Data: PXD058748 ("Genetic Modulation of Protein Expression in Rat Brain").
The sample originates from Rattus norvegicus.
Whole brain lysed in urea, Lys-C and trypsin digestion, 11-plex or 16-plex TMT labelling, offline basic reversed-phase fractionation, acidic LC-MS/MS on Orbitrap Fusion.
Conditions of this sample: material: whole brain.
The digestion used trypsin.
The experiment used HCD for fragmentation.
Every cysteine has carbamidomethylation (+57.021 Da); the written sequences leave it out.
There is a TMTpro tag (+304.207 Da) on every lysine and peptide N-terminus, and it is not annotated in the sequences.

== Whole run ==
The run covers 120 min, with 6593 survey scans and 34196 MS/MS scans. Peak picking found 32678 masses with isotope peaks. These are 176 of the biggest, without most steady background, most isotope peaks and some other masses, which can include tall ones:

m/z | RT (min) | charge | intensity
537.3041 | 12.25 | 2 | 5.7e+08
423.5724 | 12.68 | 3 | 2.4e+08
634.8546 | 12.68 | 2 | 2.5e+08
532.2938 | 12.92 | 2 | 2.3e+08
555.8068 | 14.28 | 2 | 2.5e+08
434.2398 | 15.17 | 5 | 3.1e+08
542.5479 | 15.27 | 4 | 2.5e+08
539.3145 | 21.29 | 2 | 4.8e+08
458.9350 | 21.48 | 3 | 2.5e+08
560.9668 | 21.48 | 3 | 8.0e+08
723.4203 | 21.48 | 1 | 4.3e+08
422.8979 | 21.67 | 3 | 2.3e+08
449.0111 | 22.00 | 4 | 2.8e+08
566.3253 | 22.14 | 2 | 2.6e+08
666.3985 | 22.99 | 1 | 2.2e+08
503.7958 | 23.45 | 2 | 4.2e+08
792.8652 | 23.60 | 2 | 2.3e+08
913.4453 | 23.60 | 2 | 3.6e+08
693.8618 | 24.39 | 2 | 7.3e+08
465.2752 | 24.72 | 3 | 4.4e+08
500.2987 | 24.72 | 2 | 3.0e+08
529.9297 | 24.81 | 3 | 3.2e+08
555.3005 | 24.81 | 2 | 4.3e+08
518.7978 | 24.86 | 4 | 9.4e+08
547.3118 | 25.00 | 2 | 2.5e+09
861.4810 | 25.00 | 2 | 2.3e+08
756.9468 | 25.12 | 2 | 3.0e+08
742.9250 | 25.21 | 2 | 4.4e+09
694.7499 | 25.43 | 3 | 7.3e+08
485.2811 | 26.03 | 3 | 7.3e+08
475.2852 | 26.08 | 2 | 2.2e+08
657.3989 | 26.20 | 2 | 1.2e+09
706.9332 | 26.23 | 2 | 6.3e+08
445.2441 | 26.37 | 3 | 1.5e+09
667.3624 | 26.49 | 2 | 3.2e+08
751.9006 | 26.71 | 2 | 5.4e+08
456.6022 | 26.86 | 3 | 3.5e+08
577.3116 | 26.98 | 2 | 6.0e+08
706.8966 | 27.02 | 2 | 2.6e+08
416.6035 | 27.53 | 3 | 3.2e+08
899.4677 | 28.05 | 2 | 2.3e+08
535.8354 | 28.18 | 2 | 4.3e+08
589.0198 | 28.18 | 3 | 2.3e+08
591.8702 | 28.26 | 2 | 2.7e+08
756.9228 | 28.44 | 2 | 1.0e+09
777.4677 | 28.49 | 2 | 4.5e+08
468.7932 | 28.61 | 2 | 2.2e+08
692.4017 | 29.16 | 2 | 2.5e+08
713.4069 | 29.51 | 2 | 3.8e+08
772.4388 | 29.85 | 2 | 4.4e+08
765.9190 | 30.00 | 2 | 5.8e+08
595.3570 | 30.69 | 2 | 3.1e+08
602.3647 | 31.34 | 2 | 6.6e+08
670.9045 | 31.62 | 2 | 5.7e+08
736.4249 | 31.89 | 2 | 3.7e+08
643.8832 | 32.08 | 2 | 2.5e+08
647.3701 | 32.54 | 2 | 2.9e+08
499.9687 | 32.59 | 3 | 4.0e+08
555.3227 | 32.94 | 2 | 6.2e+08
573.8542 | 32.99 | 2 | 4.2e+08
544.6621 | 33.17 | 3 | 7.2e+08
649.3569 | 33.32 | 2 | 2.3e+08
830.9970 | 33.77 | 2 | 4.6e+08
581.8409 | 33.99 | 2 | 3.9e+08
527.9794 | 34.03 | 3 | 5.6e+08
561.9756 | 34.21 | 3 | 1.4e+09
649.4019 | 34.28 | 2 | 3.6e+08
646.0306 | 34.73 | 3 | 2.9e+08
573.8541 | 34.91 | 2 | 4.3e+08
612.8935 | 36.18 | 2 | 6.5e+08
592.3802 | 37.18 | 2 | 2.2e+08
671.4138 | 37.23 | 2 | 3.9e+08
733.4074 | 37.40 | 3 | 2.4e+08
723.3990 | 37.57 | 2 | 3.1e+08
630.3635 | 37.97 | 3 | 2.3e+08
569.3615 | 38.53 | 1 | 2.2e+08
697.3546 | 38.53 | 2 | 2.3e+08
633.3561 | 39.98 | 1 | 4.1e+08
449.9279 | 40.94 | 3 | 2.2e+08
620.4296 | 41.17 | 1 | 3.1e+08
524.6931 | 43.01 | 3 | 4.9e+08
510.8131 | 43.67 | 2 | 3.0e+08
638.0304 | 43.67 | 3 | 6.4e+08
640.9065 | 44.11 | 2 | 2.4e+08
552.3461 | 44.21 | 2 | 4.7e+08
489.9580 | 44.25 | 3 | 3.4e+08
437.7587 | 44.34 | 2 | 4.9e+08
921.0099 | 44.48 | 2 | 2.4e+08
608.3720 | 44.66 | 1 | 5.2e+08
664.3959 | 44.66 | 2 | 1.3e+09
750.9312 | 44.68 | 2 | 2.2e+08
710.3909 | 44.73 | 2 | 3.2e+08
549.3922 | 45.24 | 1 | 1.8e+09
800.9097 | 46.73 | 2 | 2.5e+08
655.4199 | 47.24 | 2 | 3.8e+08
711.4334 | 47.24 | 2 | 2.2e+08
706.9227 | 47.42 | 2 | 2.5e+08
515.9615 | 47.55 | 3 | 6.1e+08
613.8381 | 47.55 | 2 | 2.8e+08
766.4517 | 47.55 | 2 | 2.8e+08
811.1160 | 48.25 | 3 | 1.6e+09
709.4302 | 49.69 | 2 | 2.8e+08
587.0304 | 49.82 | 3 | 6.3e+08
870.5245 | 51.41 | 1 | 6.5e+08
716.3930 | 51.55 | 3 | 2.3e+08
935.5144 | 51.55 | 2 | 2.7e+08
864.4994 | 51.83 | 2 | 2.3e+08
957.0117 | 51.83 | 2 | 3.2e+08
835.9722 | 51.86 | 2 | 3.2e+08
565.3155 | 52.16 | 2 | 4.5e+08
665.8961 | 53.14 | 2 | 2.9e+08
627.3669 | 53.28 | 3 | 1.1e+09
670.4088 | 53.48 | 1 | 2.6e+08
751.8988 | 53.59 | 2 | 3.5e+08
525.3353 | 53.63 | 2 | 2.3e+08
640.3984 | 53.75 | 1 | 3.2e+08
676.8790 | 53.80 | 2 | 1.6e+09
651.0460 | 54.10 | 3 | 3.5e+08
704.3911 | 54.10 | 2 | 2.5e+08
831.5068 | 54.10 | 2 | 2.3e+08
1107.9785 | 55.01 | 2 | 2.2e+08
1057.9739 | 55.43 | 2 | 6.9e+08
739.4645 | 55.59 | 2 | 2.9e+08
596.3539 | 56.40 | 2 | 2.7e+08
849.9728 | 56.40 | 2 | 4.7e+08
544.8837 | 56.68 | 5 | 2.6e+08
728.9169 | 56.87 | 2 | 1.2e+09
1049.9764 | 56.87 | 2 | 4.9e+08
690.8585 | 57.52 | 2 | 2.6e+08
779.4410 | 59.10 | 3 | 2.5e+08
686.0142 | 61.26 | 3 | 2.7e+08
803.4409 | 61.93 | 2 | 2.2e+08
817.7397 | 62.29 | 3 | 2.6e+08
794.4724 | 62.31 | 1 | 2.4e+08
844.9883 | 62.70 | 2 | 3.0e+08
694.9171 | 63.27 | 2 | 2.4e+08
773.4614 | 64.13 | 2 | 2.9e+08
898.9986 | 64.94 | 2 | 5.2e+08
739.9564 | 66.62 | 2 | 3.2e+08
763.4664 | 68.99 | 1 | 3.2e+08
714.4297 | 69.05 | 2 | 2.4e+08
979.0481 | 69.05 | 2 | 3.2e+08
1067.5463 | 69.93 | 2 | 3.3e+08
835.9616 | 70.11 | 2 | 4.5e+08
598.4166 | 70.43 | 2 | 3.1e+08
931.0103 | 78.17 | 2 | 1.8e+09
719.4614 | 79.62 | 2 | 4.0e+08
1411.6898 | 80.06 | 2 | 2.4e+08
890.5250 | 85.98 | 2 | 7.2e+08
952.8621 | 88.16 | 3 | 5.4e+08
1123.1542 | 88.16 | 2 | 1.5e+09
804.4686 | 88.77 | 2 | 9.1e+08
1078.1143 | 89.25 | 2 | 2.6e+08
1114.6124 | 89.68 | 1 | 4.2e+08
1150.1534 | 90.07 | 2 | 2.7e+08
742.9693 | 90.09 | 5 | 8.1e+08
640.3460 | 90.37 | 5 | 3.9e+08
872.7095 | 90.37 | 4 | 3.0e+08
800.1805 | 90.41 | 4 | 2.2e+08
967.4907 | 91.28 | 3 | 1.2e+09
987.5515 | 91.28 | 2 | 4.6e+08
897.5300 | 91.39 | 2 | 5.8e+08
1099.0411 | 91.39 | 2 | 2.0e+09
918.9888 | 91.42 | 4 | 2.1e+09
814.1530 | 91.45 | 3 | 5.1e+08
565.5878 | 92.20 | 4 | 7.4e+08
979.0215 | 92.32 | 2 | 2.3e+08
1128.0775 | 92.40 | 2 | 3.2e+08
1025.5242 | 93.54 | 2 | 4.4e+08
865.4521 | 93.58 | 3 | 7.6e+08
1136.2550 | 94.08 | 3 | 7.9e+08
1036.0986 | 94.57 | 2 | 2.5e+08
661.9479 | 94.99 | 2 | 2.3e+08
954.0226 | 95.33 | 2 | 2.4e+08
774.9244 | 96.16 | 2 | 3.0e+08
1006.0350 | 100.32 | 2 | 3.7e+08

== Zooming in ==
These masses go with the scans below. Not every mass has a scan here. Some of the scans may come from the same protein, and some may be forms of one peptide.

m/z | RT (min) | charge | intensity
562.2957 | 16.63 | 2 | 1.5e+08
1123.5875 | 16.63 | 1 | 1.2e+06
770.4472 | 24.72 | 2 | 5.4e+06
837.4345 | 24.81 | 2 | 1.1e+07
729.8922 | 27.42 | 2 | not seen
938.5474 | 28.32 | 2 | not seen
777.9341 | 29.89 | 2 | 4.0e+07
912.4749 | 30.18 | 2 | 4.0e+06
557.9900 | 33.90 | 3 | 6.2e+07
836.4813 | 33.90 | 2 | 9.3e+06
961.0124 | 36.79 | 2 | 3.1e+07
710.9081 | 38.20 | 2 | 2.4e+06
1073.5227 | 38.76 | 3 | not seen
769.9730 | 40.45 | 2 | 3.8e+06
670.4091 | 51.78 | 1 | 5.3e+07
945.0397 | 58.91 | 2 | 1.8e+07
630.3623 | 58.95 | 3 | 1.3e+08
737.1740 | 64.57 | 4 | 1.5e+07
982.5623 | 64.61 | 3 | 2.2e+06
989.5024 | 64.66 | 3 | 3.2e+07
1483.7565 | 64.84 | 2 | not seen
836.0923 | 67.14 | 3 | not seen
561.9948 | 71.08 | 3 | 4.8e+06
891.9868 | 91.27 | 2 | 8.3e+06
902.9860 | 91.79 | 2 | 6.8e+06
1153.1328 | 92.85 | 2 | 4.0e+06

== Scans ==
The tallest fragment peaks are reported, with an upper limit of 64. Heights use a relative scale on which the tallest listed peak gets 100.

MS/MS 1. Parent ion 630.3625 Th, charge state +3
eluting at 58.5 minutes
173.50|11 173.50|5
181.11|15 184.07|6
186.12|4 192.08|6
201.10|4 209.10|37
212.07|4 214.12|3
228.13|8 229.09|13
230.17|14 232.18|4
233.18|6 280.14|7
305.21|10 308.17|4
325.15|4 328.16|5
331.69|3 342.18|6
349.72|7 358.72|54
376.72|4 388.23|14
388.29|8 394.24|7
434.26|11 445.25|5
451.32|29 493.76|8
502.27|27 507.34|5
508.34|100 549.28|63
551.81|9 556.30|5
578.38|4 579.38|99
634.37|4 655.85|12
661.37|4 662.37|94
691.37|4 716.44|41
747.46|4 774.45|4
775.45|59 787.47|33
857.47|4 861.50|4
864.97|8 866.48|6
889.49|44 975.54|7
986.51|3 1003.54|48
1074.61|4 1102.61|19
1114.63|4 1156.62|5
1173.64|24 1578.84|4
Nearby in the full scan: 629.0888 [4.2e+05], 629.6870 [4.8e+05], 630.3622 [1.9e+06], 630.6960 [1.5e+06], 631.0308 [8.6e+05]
Interpreted peaks:
y1 +K: 451.32
y2 +G: 508.34
y3 +A: 579.38
y4 +H: 716.44
y4(2+): 358.72
y5 +A: 787.47
y5(2+): 394.24
y8 +NNV: 1114.63
b1 +E: 434.26
b2 +D: 549.28
b3 +L: 662.37
b4 +L: 775.45
b5 +N: 889.49
b6 +N: 1003.54
b7 +V: 1102.61
b8 +A: 1173.64
b9(2+) +H: 655.85
b10(2+) +A: 691.37
b6-17: 986.51
b8-17: 1156.62
a3: 634.37
a4: 747.46
a5: 861.50
a6: 975.54
a7: 1074.61
int(AH-28): 181.11
int(NV-28): 186.12
int(NN-28): 201.10
int(AH): 209.10
int(NV): 214.12
int(LN): 228.13
int(NN): 229.09
int(AHA): 280.14
int(VAH): 308.17
int(NNV): 328.16
int(LNN): 342.18
intact tag: 305.21
First choice: EDLLNNVAHAGK [secure]

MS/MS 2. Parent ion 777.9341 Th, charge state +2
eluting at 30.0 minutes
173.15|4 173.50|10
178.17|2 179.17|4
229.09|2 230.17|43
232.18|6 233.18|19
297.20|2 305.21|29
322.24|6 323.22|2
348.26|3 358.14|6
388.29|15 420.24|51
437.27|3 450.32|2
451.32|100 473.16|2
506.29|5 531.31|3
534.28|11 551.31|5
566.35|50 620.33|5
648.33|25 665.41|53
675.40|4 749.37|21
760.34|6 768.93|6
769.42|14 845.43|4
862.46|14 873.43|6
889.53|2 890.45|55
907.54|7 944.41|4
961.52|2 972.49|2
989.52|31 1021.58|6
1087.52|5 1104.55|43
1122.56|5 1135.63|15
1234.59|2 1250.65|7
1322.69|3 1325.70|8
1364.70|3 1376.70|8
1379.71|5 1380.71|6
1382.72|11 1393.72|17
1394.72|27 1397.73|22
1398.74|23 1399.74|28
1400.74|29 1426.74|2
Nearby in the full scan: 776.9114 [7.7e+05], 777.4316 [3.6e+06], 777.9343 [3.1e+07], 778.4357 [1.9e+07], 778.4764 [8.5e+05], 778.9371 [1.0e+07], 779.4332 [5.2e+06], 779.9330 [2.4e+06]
Interpreted peaks:
y1 +K: 451.32
y2 +D: 566.35
y3 +V: 665.41
y5 +EI: 907.54
y6 +N: 1021.58
y7 +N: 1135.63
b1 +D: 420.24
b2 +N: 534.28
b3 +N: 648.33
b5 +EI: 890.45
b6 +V: 989.52
b7 +D: 1104.55
y5-18: 889.53
b4-17: 760.34
b5-17: 873.43
b6-17: 972.49
b7-17: 1087.52
a2: 506.29
a3: 620.33
a5: 862.46
a6: 961.52
parent-18(2+): 768.93
parent-17(2+): 769.42
int(NN): 229.09
int(NNE): 358.14
intact tag: 305.21
First choice: DNNEIVDK [secure]

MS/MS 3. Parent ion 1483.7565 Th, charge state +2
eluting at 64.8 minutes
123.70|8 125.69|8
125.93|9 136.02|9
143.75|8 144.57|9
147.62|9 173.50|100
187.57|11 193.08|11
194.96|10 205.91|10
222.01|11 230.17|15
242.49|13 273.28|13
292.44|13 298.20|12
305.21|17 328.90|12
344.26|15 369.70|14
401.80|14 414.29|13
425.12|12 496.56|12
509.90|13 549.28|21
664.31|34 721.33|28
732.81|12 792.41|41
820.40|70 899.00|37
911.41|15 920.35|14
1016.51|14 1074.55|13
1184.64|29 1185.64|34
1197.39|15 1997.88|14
Interpreted peaks:
y11: 1184.64
b2 +ED: 549.28
b3 +D: 664.31
b4 +G: 721.33
b5 +V: 820.40
b7 +PV: 1016.51
a5: 792.41
intact tag: 305.21
y11 isotope: 1185.64
First choice: EDDGVPVICQVEHPAVTGNLQTQR [probable]

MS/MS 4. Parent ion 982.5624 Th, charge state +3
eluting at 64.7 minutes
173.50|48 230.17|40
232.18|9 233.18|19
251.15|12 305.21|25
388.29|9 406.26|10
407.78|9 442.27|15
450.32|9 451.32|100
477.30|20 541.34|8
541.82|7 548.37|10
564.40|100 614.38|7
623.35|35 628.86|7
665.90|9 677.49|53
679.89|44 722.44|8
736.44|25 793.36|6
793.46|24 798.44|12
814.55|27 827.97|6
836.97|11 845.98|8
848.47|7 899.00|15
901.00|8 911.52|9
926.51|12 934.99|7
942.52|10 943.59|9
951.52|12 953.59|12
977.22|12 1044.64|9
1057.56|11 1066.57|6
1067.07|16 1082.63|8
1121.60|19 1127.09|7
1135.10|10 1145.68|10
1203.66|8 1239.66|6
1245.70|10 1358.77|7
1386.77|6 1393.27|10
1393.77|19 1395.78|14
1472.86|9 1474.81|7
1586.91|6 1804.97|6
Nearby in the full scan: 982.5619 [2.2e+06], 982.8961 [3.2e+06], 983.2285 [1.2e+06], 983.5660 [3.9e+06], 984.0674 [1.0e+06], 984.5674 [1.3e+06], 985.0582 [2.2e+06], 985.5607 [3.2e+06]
Interpreted peaks:
y1 +K: 451.32
y2 +I: 564.40
y3 +I: 677.49
y4 +H: 814.55
y4(2+): 407.78
y5 +E: 943.59
y6 +T: 1044.64
y7 +T: 1145.68
y10 +NSQ: 1474.81
b1 +T: 406.26
b3 +KD: 953.59
b3(2+): 477.30
b4 +E: 1082.63
b4(2+): 541.82
b5 +Y: 1245.70
b5(2+): 623.35
b6 +L: 1358.77
b6(2+): 679.89
b7(2+) +I: 736.44
b8(2+) +N: 793.46
b9(2+) +S: 836.97
b10(2+) +Q: 901.00
b11(2+) +T: 951.52
b13(2+) +TE: 1066.57
b14(2+) +H: 1135.10
y8-17(2+): 628.86
b9-18(2+): 827.97
b11-18(2+): 942.52
b13-18(2+): 1057.56
b16-17(2+): 1239.66
int(HI): 251.15
intact tag: 305.21
First choice: TKDEYLINSQTTEHIIK [secure]

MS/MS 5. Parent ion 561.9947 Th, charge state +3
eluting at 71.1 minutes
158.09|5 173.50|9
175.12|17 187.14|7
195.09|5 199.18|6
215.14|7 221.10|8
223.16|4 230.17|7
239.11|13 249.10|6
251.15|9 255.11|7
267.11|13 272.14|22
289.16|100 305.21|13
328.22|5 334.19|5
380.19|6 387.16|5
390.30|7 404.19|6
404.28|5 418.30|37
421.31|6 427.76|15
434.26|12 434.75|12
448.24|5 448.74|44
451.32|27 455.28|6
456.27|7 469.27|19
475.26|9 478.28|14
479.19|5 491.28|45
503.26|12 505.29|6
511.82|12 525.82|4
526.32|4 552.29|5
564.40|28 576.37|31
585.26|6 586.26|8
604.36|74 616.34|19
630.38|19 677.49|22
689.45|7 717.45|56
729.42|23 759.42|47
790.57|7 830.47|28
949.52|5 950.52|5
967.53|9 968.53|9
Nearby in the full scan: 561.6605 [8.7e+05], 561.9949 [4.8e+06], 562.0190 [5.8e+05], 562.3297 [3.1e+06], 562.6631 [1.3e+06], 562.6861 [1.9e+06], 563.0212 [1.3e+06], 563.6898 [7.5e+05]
Interpreted peaks:
y1 +R: 175.12
y2 +N: 289.16
y3 +D: 404.19
y4 +V: 503.26
y5 +I: 616.34
y6 +L: 729.42
y7 +T: 830.47
y8 +H: 967.53
b1 +E: 434.26
b2 +G: 491.28
b3 +I: 604.36
b4 +I: 717.45
b5(2+) +H: 427.76
b6(2+) +T: 478.28
y1-17: 158.09
y2-17: 272.14
y3-17: 387.16
y8-18: 949.52
y8-18(2+): 475.26
b6-18(2+): 469.27
b7-18(2+): 525.82
a3: 576.37
a4: 689.45
int(TL-28): 187.14
int(TL): 215.14
int(HT-18): 221.10
int(IH-28): 223.16
int(HT): 239.11
int(IH): 251.15
int(TLI): 328.22
intact tag: 305.21
b7-18(2+) isotope: 526.32
y8-18 isotope: 950.52
y8 isotope: 968.53
First choice: EGIIHTLIVDNR [secure]

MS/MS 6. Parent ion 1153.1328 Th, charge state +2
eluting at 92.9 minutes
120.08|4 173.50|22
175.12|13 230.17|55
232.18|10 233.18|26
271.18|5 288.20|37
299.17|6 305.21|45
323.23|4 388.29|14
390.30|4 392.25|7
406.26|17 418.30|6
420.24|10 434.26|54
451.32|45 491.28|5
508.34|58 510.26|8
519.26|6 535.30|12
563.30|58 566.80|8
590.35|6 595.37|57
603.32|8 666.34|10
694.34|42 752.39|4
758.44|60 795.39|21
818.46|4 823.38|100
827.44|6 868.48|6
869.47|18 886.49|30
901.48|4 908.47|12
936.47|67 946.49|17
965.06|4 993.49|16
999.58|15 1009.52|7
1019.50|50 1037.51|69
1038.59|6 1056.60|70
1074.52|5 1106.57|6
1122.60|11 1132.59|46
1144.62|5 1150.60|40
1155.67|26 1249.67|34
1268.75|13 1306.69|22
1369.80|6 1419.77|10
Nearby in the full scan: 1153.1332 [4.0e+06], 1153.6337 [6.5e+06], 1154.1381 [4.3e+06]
Interpreted peaks:
y1 +K: 451.32
y2 +G: 508.34
y3 +S: 595.37
y4 +Y: 758.44
y5 +Q: 886.49
y6 +L: 999.58
y7 +G: 1056.60
y8 +V: 1155.67
y9 +L: 1268.75
y10 +T: 1369.80
b1 +E: 434.26
b2 +E: 563.30
b3 +M: 694.34
b4 +E: 823.38
b5 +L: 936.47
b6 +T: 1037.51
b7 +L: 1150.60
b8 +V: 1249.67
b9 +G: 1306.69
b10 +L: 1419.77
y5-18: 868.48
y5-17: 869.47
y7-18: 1038.59
b6-18: 1019.50
b7-18: 1132.59
a1: 406.26
a2: 535.30
a3: 666.34
a4: 795.39
a5: 908.47
a6: 1009.52
a7: 1122.60
parent-17(2+): 1144.62
int(GLQ): 299.17
intact tag: 305.21
First choice: EEMELTLVGLQYSGK [secure]

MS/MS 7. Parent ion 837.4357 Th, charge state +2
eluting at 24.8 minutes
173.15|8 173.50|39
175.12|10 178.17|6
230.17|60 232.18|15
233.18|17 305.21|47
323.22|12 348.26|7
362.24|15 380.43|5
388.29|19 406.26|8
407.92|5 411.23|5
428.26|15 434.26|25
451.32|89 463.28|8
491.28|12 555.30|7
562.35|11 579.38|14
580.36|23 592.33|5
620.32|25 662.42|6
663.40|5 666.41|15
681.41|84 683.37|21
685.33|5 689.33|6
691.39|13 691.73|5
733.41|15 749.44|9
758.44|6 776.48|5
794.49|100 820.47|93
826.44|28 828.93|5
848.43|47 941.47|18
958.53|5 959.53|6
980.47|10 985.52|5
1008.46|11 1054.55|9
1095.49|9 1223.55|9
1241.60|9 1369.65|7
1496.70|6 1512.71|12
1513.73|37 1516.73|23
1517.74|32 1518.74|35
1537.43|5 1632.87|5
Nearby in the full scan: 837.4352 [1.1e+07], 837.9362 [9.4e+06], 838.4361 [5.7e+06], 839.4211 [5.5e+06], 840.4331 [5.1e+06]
Interpreted peaks:
y1 +K: 451.32
y2 +Q: 579.38
y3 +S: 666.41
y4 +C: 826.44
y5 +D: 941.47
y6 +L: 1054.55
b1 +G: 362.24
b2 +E: 491.28
b3 +E: 620.32
b4 +L: 733.41
b5 +D: 848.43
b6 +C: 1008.46
b7 +S: 1095.49
b8 +Q: 1223.55
y2-17: 562.35
a2: 463.28
a3: 592.33
a6: 980.47
parent-17(2+): 828.93
intact tag: 305.21
First choice: GEELDCSQK [secure]

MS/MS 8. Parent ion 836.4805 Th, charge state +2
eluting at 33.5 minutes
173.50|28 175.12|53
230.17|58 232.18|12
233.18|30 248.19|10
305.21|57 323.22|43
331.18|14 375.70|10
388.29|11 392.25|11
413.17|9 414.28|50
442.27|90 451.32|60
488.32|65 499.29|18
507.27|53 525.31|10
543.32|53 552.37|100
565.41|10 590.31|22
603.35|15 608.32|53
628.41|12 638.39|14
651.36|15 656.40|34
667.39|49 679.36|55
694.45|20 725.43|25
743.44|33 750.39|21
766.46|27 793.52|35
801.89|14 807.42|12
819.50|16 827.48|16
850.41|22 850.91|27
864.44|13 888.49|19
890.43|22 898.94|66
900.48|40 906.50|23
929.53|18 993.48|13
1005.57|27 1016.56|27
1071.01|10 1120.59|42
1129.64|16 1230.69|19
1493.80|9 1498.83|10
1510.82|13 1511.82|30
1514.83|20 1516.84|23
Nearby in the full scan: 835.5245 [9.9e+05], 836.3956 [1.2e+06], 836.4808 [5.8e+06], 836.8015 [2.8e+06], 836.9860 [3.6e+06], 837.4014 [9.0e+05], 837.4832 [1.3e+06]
Interpreted peaks:
y1 +K: 451.32
y2 +T: 552.37
y3 +D: 667.39
y4 +V: 766.46
y5 +Y: 929.53
y6 +S: 1016.56
y7 +L: 1129.64
y8 +T: 1230.69
b1 +H: 442.27
b2 +T: 543.32
b3 +L: 656.40
b4 +S: 743.44
b5 +Y: 906.50
b6 +V: 1005.57
b7 +D: 1120.59
b2-18: 525.31
b3-18: 638.39
b4-18: 725.43
b5-18: 888.49
a1: 414.28
a3: 628.41
parent-18(2+): 827.48
intact tag: 305.21
First choice: HTLSYVDTK [secure]

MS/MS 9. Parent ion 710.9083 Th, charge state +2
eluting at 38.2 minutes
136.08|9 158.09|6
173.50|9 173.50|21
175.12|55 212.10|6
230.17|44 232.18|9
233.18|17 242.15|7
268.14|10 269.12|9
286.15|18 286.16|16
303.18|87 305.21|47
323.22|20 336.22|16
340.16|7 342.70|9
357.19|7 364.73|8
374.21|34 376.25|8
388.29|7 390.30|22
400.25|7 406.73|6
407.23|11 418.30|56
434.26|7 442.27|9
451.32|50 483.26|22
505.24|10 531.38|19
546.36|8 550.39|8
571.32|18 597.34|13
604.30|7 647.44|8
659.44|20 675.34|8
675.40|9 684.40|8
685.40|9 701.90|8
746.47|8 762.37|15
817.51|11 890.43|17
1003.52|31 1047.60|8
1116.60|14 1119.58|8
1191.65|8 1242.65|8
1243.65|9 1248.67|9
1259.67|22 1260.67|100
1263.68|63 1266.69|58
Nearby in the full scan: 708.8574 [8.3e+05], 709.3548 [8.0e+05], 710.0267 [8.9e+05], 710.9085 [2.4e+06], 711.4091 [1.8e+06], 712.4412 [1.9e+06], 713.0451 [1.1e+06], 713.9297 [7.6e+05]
Interpreted peaks:
y1 +R: 175.12
y2 +Q: 303.18
y3 +A: 374.21
y5 +TE: 604.30
y6 +A: 675.34
y7 +S: 762.37
y8 +Q: 890.43
y9 +L: 1003.52
b1 +L: 418.30
b2 +L: 531.38
b3 +Q: 659.44
b4 +S: 746.47
b5 +A: 817.51
b7 +TE: 1047.60
y1-17: 158.09
y2-17: 286.15
y3-17: 357.19
a1: 390.30
parent-18(2+): 701.90
intact tag: 305.21
First choice: LLQSATEAQR [secure]

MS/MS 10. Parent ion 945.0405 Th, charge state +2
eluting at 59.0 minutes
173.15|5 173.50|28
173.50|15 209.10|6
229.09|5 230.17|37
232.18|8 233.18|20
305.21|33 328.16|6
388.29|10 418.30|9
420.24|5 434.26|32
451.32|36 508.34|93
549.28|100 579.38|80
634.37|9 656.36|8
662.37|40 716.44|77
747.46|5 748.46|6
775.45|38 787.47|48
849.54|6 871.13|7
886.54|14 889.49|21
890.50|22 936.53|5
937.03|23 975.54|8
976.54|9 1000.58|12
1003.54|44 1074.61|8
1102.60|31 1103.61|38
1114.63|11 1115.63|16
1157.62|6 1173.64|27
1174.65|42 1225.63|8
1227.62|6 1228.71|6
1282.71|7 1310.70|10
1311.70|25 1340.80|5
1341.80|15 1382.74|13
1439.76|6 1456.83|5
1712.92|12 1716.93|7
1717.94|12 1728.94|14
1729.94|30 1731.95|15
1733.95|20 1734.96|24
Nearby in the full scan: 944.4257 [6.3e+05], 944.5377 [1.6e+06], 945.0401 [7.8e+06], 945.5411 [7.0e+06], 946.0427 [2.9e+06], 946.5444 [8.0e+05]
Same neutral mass as scan 1, in a different charge state. Shared peaks include scan 1's b7, b8, y1, y2, y3, y4, y5 and y8.
Interpreted peaks:
y1 +K: 451.32
y2 +G: 508.34
y3 +A: 579.38
y4 +H: 716.44
y5 +A: 787.47
y6 +V: 886.54
y7 +N: 1000.58
y8 +N: 1114.63
y10 +LL: 1340.80
b1 +E: 434.26
b2 +D: 549.28
b3 +L: 662.37
b4 +L: 775.45
b5 +N: 889.49
b6 +N: 1003.54
b7 +V: 1102.60
b8 +A: 1173.64
b9 +H: 1310.70
a3: 634.37
a4: 747.46
a6: 975.54
a7: 1074.61
a9: 1282.71
parent-17(2+): 936.53
int(AH): 209.10
int(NN): 229.09
int(NNV): 328.16
intact tag: 305.21
b5 isotope: 890.50
a6 isotope: 976.54
b7 isotope: 1103.61
First choice: EDLLNNVAHAGK [secure]

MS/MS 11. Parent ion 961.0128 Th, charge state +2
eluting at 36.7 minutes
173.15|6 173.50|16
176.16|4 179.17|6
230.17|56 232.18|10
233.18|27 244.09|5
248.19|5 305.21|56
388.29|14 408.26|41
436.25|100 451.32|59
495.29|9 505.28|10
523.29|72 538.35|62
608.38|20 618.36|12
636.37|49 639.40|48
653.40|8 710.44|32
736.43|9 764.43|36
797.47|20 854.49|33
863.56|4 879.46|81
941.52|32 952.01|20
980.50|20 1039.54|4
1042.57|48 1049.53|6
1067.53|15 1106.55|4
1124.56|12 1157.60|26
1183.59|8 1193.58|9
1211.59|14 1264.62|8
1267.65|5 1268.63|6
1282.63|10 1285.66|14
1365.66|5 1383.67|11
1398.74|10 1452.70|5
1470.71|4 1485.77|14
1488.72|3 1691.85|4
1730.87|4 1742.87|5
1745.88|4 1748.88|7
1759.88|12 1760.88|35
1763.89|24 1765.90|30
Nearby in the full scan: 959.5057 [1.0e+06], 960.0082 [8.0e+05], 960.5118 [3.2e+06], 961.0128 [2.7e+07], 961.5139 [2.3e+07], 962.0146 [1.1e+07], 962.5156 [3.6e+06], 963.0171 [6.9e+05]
Interpreted peaks:
y1 +K: 451.32
y2 +S: 538.35
y3 +T: 639.40
y4 +A: 710.44
y5 +S: 797.47
y6 +G: 854.49
y7 +S: 941.52
y8 +T: 1042.57
y9 +D: 1157.60
y10 +Q: 1285.66
y11 +L: 1398.74
y12 +S: 1485.77
b1 +M: 436.25
b2 +S: 523.29
b3 +L: 636.37
b4 +Q: 764.43
b5 +D: 879.46
b6 +T: 980.50
b7 +S: 1067.53
b8 +G: 1124.56
b9 +S: 1211.59
b10 +A: 1282.63
b11 +T: 1383.67
b12 +S: 1470.71
y10-18: 1267.65
y10-17: 1268.63
b2-18: 505.28
b3-18: 618.36
b7-18: 1049.53
b8-18: 1106.55
b9-18: 1193.58
b10-18: 1264.62
b11-18: 1365.66
b12-18: 1452.70
a1: 408.26
a2: 495.29
a3: 608.38
a4: 736.43
a7: 1039.54
a9: 1183.59
parent-18(2+): 952.01
int(QD): 244.09
intact tag: 305.21
First choice: MSLQDTSGSATSK [secure]

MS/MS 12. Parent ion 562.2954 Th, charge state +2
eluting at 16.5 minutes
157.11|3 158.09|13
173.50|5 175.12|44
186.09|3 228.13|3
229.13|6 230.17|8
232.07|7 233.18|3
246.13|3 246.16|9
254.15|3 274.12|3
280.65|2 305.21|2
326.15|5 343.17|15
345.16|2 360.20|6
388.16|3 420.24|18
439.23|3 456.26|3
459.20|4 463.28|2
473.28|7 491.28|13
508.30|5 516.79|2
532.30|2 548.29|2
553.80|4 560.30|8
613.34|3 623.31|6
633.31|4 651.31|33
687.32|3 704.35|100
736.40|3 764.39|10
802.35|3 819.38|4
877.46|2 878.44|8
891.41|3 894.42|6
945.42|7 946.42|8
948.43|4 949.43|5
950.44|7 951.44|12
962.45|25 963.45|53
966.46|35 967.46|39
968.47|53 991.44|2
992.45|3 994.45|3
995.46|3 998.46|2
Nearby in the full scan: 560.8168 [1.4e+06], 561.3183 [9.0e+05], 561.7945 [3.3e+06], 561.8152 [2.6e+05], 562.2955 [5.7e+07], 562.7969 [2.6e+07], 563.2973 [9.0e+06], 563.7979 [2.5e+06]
Interpreted peaks:
y1 +R: 175.12
y2 +A: 246.16
y3 +N: 360.20
y4 +L: 473.28
y5 +C: 633.31
y6 +A: 704.35
b1 +D: 420.24
b2 +A: 491.28
b3 +C: 651.31
b4 +L: 764.39
b5 +N: 878.44
y1-18: 157.11
y1-17: 158.09
y2-17: 229.13
y3-17: 343.17
y4-17: 456.26
y6-17: 687.32
a2: 463.28
a3: 623.31
a4: 736.40
int(NA): 186.09
int(LN): 228.13
int(AC): 232.07
int(CL-28): 246.13
int(CL): 274.12
int(ACL): 345.16
int(CLN): 388.16
int(ACLN): 459.20
intact tag: 305.21
First choice: DACLNAR [secure]

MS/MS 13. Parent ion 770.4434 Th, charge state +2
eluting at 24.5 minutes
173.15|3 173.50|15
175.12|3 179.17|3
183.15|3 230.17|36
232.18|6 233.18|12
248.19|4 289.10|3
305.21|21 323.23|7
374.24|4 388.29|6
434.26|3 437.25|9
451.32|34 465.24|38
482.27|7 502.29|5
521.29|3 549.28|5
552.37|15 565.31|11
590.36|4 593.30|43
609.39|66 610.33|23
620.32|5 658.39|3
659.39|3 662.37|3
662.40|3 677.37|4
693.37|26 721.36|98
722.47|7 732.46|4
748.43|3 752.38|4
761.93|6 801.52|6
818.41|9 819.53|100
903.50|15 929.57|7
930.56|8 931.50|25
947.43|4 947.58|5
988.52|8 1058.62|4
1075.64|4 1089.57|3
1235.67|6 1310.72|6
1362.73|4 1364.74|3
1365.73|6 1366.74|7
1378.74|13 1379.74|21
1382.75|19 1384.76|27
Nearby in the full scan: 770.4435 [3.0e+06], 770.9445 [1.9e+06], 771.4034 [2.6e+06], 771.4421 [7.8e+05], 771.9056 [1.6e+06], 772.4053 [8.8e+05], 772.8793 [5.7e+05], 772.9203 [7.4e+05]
Interpreted peaks:
y1 +K: 451.32
y2 +T: 552.37
y3 +G: 609.39
y4 +I: 722.47
y5 +P: 819.53
y6 +Q: 947.58
y7 +Q: 1075.64
b1 +C: 465.24
b2 +Q: 593.30
b3 +Q: 721.36
b4 +P: 818.41
b5 +I: 931.50
b6 +G: 988.52
b7 +T: 1089.57
y5-18: 801.52
y6-18: 929.57
y6-17: 930.56
y7-17: 1058.62
a1: 437.25
a2: 565.31
a3: 693.37
a5: 903.50
parent-17(2+): 761.93
intact tag: 305.21
First choice: CQQPIGTK [secure]

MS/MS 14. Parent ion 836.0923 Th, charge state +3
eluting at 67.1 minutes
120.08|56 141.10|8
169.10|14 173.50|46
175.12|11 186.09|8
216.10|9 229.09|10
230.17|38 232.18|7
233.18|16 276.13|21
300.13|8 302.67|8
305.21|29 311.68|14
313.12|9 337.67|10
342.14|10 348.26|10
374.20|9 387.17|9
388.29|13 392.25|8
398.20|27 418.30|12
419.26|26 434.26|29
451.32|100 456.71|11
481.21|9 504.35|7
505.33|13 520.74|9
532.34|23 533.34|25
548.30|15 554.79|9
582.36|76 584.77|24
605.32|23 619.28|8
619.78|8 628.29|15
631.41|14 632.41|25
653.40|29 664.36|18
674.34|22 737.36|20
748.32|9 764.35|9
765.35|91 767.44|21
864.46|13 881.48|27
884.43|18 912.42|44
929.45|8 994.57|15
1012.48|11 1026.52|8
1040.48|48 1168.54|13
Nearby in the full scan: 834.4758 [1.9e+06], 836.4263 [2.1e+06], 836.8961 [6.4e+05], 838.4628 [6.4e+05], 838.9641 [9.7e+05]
Interpreted peaks:
y1 +K: 451.32
y2 +M: 582.36
y3 +A: 653.40
y4 +N: 767.44
y5 +N: 881.48
y6 +L: 994.57
b1 +E: 434.26
b2 +N: 548.30
b3 +G: 605.32
b4 +C: 765.35
b5 +F: 912.42
b6 +Q: 1040.48
b7 +Q: 1168.54
y5-17: 864.46
b4-17: 748.32
a4: 737.36
a5: 884.43
a6: 1012.48
int(NA): 186.09
int(QS): 216.10
int(NN): 229.09
int(FQ): 276.13
int(NNA): 300.13
immonium F: 120.08
intact tag: 305.21
First choice: ENGCFQQSGSLLNNAMK [secure]

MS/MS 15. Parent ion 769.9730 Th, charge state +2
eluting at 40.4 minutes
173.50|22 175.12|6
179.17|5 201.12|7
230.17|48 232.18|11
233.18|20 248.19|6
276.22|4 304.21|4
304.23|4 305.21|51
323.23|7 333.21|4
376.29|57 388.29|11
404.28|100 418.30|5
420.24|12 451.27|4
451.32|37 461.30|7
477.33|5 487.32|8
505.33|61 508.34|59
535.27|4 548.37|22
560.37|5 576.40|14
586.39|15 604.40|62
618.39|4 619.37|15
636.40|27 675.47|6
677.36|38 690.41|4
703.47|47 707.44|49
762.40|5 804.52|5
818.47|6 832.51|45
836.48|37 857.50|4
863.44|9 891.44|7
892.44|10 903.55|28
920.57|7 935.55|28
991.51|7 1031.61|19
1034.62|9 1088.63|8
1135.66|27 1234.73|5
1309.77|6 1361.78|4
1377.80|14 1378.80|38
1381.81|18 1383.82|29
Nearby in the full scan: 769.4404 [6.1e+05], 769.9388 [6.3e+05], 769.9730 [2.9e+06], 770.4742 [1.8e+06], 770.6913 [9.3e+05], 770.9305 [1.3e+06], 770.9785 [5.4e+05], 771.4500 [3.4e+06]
Interpreted peaks:
y1 +K: 451.32
y2 +G: 508.34
y3 +Q: 636.40
y4 +A: 707.44
y5 +E: 836.48
y6 +V: 935.55
y7 +V: 1034.62
y8 +T: 1135.66
b1 +V: 404.28
b2 +T: 505.33
b3 +V: 604.40
b4 +V: 703.47
b5 +E: 832.51
b6 +A: 903.55
b7 +Q: 1031.61
b8 +G: 1088.63
y3-18: 618.39
y3-17: 619.37
y4-17: 690.41
y5-18: 818.47
b2-18: 487.32
b3-18: 586.39
a1: 376.29
a2: 477.33
a3: 576.40
a4: 675.47
a5: 804.52
int(TV): 201.12
intact tag: 305.21
First choice: VTVVEAQGK [secure]

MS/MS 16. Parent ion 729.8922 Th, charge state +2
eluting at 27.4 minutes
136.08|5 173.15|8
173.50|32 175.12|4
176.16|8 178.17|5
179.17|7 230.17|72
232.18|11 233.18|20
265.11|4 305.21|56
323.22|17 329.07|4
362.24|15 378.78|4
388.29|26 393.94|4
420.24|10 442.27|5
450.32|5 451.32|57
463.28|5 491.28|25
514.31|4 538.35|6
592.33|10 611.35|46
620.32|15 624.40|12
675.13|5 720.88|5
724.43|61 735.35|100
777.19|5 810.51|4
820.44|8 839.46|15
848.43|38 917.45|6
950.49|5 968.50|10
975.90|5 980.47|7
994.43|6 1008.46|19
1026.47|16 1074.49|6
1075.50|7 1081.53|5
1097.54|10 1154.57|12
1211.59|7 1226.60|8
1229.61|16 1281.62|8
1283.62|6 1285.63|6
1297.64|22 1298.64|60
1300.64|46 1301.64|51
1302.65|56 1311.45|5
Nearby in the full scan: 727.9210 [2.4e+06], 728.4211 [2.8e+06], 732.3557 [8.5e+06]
Interpreted peaks:
y1 +K: 451.32
y2 +C: 611.35
y3 +L: 724.43
y4 +D: 839.46
y5 +E: 968.50
y6 +E: 1097.54
b1 +G: 362.24
b2 +E: 491.28
b3 +E: 620.32
b4 +D: 735.35
b5 +L: 848.43
b6 +C: 1008.46
y5-18: 950.49
a2: 463.28
a3: 592.33
a5: 820.44
a6: 980.47
parent-18(2+): 720.88
intact tag: 305.21
First choice: GEEDLCK [secure]

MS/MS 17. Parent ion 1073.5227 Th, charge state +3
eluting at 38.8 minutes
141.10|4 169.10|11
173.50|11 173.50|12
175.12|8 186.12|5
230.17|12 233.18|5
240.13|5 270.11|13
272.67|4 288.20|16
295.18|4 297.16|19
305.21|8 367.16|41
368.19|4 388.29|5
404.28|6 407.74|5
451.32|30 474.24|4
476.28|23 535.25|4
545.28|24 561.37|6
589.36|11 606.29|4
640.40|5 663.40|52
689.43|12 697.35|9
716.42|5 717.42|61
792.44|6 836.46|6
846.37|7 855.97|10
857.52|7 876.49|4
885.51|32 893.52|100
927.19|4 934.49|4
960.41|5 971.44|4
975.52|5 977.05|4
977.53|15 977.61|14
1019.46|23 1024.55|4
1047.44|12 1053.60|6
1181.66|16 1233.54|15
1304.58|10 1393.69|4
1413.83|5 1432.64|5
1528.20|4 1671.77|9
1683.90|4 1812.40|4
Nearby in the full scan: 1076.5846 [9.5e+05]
Interpreted peaks:
y1 +R: 175.12
y6: 474.24
y7 +A: 545.28
y10 +GED: 846.37
y11 +N: 960.41
y12 +S: 1047.44
y14 +SV: 1233.54
y15 +A: 1304.58
y16 +Q: 1432.64
y19 +PAA: 1671.77
y23(2+): 1019.46
b2 +GN: 476.28
b3 +L: 589.36
b4 +Q: 717.42
b6 +PA: 885.51
b8 +PA: 1053.60
b9 +Q: 1181.66
a3: 561.37
a4: 689.43
a6: 857.52
int(APA): 240.13
int(PGD): 270.11
int(QPA): 297.16
int(PPGD): 367.16
int(APAQ): 368.19
int(PPGDPA): 535.25
intact tag: 305.21
First choice: GNLQPAPAQPPGDPAAQASVSNGEDAGGGAGR [probable]

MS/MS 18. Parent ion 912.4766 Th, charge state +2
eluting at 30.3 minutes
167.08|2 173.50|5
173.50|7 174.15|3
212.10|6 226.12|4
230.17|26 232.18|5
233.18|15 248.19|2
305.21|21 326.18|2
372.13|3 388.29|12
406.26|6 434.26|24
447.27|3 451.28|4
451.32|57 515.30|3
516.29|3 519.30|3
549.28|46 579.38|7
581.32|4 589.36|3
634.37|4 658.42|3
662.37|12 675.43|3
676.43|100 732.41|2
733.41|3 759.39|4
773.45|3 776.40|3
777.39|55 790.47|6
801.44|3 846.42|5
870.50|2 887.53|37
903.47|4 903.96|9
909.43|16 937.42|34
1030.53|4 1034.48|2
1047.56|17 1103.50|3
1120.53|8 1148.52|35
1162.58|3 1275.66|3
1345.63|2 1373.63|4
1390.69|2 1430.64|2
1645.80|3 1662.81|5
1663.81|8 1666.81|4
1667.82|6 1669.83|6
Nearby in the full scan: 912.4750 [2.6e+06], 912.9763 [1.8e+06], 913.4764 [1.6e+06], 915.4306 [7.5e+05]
Interpreted peaks:
y1 +K: 451.32
y2 +Q: 579.38
y3 +P: 676.43
y4 +N: 790.47
y5 +P: 887.53
y6 +C: 1047.56
y7 +D: 1162.58
y8 +L: 1275.66
y9 +D: 1390.69
b1 +E: 434.26
b2 +D: 549.28
b3 +L: 662.37
b4 +D: 777.39
b5 +C: 937.42
b6 +P: 1034.48
b7 +N: 1148.52
b9 +PQ: 1373.63
y3-18: 658.42
y4-17: 773.45
y5-17: 870.50
y6-17: 1030.53
b4-18: 759.39
a1: 406.26
a3: 634.37
a5: 909.43
a7: 1120.53
a9: 1345.63
parent-18(2+): 903.47
parent-17(2+): 903.96
int(PN): 212.10
int(PQ): 226.12
int(CPN): 372.13
intact tag: 305.21
First choice: EDLDCPNPQK [secure]

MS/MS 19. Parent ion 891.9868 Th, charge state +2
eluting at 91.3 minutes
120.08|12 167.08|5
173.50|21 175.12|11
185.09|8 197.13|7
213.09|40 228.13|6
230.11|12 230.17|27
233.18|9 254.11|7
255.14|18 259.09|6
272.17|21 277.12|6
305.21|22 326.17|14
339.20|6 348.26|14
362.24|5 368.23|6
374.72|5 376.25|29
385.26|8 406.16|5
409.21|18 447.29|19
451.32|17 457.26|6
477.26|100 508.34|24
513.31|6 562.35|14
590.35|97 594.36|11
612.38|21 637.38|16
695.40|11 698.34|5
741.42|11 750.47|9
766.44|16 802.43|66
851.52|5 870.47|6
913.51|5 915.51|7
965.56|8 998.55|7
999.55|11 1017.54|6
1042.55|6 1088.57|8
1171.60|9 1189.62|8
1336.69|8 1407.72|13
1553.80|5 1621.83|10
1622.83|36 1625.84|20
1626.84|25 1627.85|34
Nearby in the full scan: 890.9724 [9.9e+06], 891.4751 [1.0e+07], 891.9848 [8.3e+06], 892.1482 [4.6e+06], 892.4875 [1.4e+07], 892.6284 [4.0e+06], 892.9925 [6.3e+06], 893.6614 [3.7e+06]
Interpreted peaks:
y1 +R: 175.12
y2 +P: 272.17
y3 +L: 385.26
y4 +Q: 513.31
y5 +V: 612.38
y6 +E: 741.42
y7 +E: 870.47
y8 +F: 1017.54
y9 +A: 1088.57
y10 +T: 1189.62
y11 +F: 1336.69
y12 +A: 1407.72
b1 +A: 376.25
b2 +A: 447.29
b3 +F: 594.36
b4 +T: 695.40
b5 +A: 766.44
b6 +F: 913.51
b7 +E: 1042.55
b8 +E: 1171.60
y2-17: 255.14
y3-17: 368.23
a1: 348.26
int(QLP): 339.20
int(FEE): 406.16
immonium F: 120.08
intact tag: 305.21
First choice: AAFTAFEEVQLPR [secure]

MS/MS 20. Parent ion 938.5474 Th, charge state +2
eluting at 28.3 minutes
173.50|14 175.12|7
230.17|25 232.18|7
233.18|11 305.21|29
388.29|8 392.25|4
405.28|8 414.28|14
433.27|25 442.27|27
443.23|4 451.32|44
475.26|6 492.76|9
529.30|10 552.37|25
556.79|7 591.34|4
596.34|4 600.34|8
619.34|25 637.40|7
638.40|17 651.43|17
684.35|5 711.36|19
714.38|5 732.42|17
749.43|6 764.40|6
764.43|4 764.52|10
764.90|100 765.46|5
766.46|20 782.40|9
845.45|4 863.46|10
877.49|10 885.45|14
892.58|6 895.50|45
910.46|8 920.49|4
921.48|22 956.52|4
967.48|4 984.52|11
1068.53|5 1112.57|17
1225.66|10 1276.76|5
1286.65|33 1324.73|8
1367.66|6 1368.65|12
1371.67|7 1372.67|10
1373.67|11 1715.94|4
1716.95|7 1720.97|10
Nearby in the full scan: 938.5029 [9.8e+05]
Interpreted peaks:
y1 +K: 451.32
y2 +T: 552.37
y3 +V: 651.43
y4 +I: 764.52
y5 +Q: 892.58
y10: 1276.76
b1 +H: 442.27
b2 +S: 529.30
b3 +A: 600.34
b5 +GG: 714.38
b7 +GN: 885.45
b7(2+): 443.23
b8 +V: 984.52
b8(2+): 492.76
b9 +Q: 1112.57
b9(2+): 556.79
b10 +I: 1225.66
b11 +V: 1324.73
b8-17: 967.48
a1: 414.28
a8: 956.52
intact tag: 305.21
First choice: HSAGGGNVQIVTK [secure]

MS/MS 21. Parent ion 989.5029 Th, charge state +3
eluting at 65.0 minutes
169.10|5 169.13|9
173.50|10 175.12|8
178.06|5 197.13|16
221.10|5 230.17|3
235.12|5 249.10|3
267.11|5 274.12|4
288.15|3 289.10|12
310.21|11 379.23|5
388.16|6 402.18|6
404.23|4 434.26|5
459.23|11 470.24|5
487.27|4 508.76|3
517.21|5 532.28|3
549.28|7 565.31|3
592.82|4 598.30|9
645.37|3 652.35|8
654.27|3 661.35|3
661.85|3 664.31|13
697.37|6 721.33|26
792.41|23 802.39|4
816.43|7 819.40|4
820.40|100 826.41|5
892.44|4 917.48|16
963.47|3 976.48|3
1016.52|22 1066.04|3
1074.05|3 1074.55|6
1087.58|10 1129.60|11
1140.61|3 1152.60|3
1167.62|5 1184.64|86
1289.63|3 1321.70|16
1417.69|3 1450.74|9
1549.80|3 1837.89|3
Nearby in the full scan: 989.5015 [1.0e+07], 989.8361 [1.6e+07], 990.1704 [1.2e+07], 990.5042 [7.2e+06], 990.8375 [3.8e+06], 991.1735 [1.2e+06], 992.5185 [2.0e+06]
Same neutral mass as scan 3, at another charge and at about the same time. The peaks in common include that scan's b2, b3, b4, b5, b7 and y11.
Interpreted peaks:
y1 +R: 175.12
y3 +TQ: 404.23
y4 +Q: 532.28
y5 +L: 645.37
y7 +GN: 816.43
y8 +T: 917.48
y10 +AV: 1087.58
y11 +P: 1184.64
y11(2+): 592.82
y12 +H: 1321.70
y12(2+): 661.35
y13 +E: 1450.74
y14 +V: 1549.80
y16 +CQ: 1837.89
y19(2+) +PVI: 1074.05
b1 +E: 434.26
b2 +D: 549.28
b3 +D: 664.31
b4 +G: 721.33
b5 +V: 820.40
b7 +PV: 1016.52
b8 +I: 1129.60
b9 +C: 1289.63
b10 +Q: 1417.69
y11-17: 1167.62
y12-18(2+): 652.35
b5-18: 802.39
a5: 792.41
int(PA): 169.10
int(VP-28): 169.13
int(VP): 197.13
int(HP): 235.12
int(EH-18): 249.10
int(EH): 267.11
int(IC): 274.12
int(CQ): 289.10
int(PVI): 310.21
int(CQV): 388.16
int(ICQ): 402.18
int(PVIC): 470.24
int(CQVE): 517.21
int(PVICQ): 598.30
int(PVICQV): 697.37
y12(2+) isotope: 661.85
y19(2+) isotope: 1074.55
First choice: EDDGVPVICQVEHPAVTGNLQTQR [secure]

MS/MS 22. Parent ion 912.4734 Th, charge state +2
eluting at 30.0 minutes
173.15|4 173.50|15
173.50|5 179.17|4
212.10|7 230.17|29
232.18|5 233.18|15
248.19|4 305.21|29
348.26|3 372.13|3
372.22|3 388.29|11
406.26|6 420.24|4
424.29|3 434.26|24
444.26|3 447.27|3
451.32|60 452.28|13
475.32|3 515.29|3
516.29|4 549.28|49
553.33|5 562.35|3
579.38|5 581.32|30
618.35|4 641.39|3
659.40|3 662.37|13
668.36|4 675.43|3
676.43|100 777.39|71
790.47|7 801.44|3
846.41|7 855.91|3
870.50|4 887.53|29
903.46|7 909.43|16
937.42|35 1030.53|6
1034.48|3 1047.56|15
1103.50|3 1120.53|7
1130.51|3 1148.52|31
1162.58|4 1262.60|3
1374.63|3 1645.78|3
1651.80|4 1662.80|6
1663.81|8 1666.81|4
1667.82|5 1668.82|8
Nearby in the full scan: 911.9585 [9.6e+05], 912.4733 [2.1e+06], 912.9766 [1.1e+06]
The same precursor as scan 18 and at about the same time. Recurring here: that scan's b7, y1, y2, y3, y4, y5, y6 and y7.
Interpreted peaks:
y1 +K: 451.32
y2 +Q: 579.38
y3 +P: 676.43
y4 +N: 790.47
y5 +P: 887.53
y6 +C: 1047.56
y7 +D: 1162.58
b1 +E: 434.26
b2 +D: 549.28
b3 +L: 662.37
b4 +D: 777.39
b5 +C: 937.42
b6 +P: 1034.48
b7 +N: 1148.52
y2-17: 562.35
y3-17: 659.40
y5-17: 870.50
y6-17: 1030.53
b7-18: 1130.51
a1: 406.26
a5: 909.43
a7: 1120.53
parent-18(2+): 903.46
int(PN): 212.10
int(CPN): 372.13
intact tag: 305.21
First choice: EDLDCPNPQK [secure]

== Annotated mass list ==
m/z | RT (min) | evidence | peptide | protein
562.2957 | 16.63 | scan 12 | DACLNAR | Atp2a2
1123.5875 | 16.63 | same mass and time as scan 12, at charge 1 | DACLNAR | Atp2a2
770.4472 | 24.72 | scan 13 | CQQPIGTK | Fhl2
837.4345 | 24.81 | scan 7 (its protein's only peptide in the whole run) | GEELDCSQK | Mctp1 (rests on one peptide)
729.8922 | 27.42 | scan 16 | GEEDLCK | Cadps2
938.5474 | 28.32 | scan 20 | HSAGGGNVQIVTK | Map2
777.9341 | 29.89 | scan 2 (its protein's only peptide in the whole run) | DNNEIVDK | Abr (rests on one peptide)
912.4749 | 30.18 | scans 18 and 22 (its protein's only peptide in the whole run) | EDLDCPNPQK | Col1a1 (rests on one peptide)
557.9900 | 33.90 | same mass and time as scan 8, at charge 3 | HTLSYVDTK | Sdha
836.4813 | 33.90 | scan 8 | HTLSYVDTK | Sdha
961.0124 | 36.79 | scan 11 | MSLQDTSGSATSK | Map2
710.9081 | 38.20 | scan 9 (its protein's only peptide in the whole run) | LLQSATEAQR | Brinp1 (rests on one peptide)
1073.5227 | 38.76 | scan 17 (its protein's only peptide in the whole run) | GNLQPAPAQPPGDPAAQASVSNGEDAGGGAGR | Ubfd1 (rests on one peptide)
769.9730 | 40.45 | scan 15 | VTVVEAQGK | Rilpl1
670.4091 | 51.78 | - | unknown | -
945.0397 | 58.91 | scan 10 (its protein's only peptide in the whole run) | EDLLNNVAHAGK | Abat (rests on one peptide)
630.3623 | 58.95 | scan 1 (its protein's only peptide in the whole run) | EDLLNNVAHAGK | Abat (rests on one peptide)
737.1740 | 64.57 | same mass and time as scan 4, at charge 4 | TKDEYLINSQTTEHIIK | Iars2
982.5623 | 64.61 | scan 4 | TKDEYLINSQTTEHIIK | Iars2
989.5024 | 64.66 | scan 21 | EDDGVPVICQVEHPAVTGNLQTQR | Cadm1
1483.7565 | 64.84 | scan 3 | EDDGVPVICQVEHPAVTGNLQTQR | Cadm1
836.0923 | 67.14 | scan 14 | ENGCFQQSGSLLNNAMK | A1m
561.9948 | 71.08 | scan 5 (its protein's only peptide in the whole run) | EGIIHTLIVDNR | Faim (rests on one peptide)
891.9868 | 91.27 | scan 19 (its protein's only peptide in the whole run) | AAFTAFEEVQLPR | Ccdc124 (rests on one peptide)
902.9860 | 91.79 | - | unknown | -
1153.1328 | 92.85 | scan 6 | EEMELTLVGLQYSGK | Arl8a

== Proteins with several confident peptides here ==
- Scans 11 and 20: 2 peptides of Microtubule-associated protein 2 (Map2, P15146). These scans cover residues 352-364 and 1719-1731 of its 1861 residues.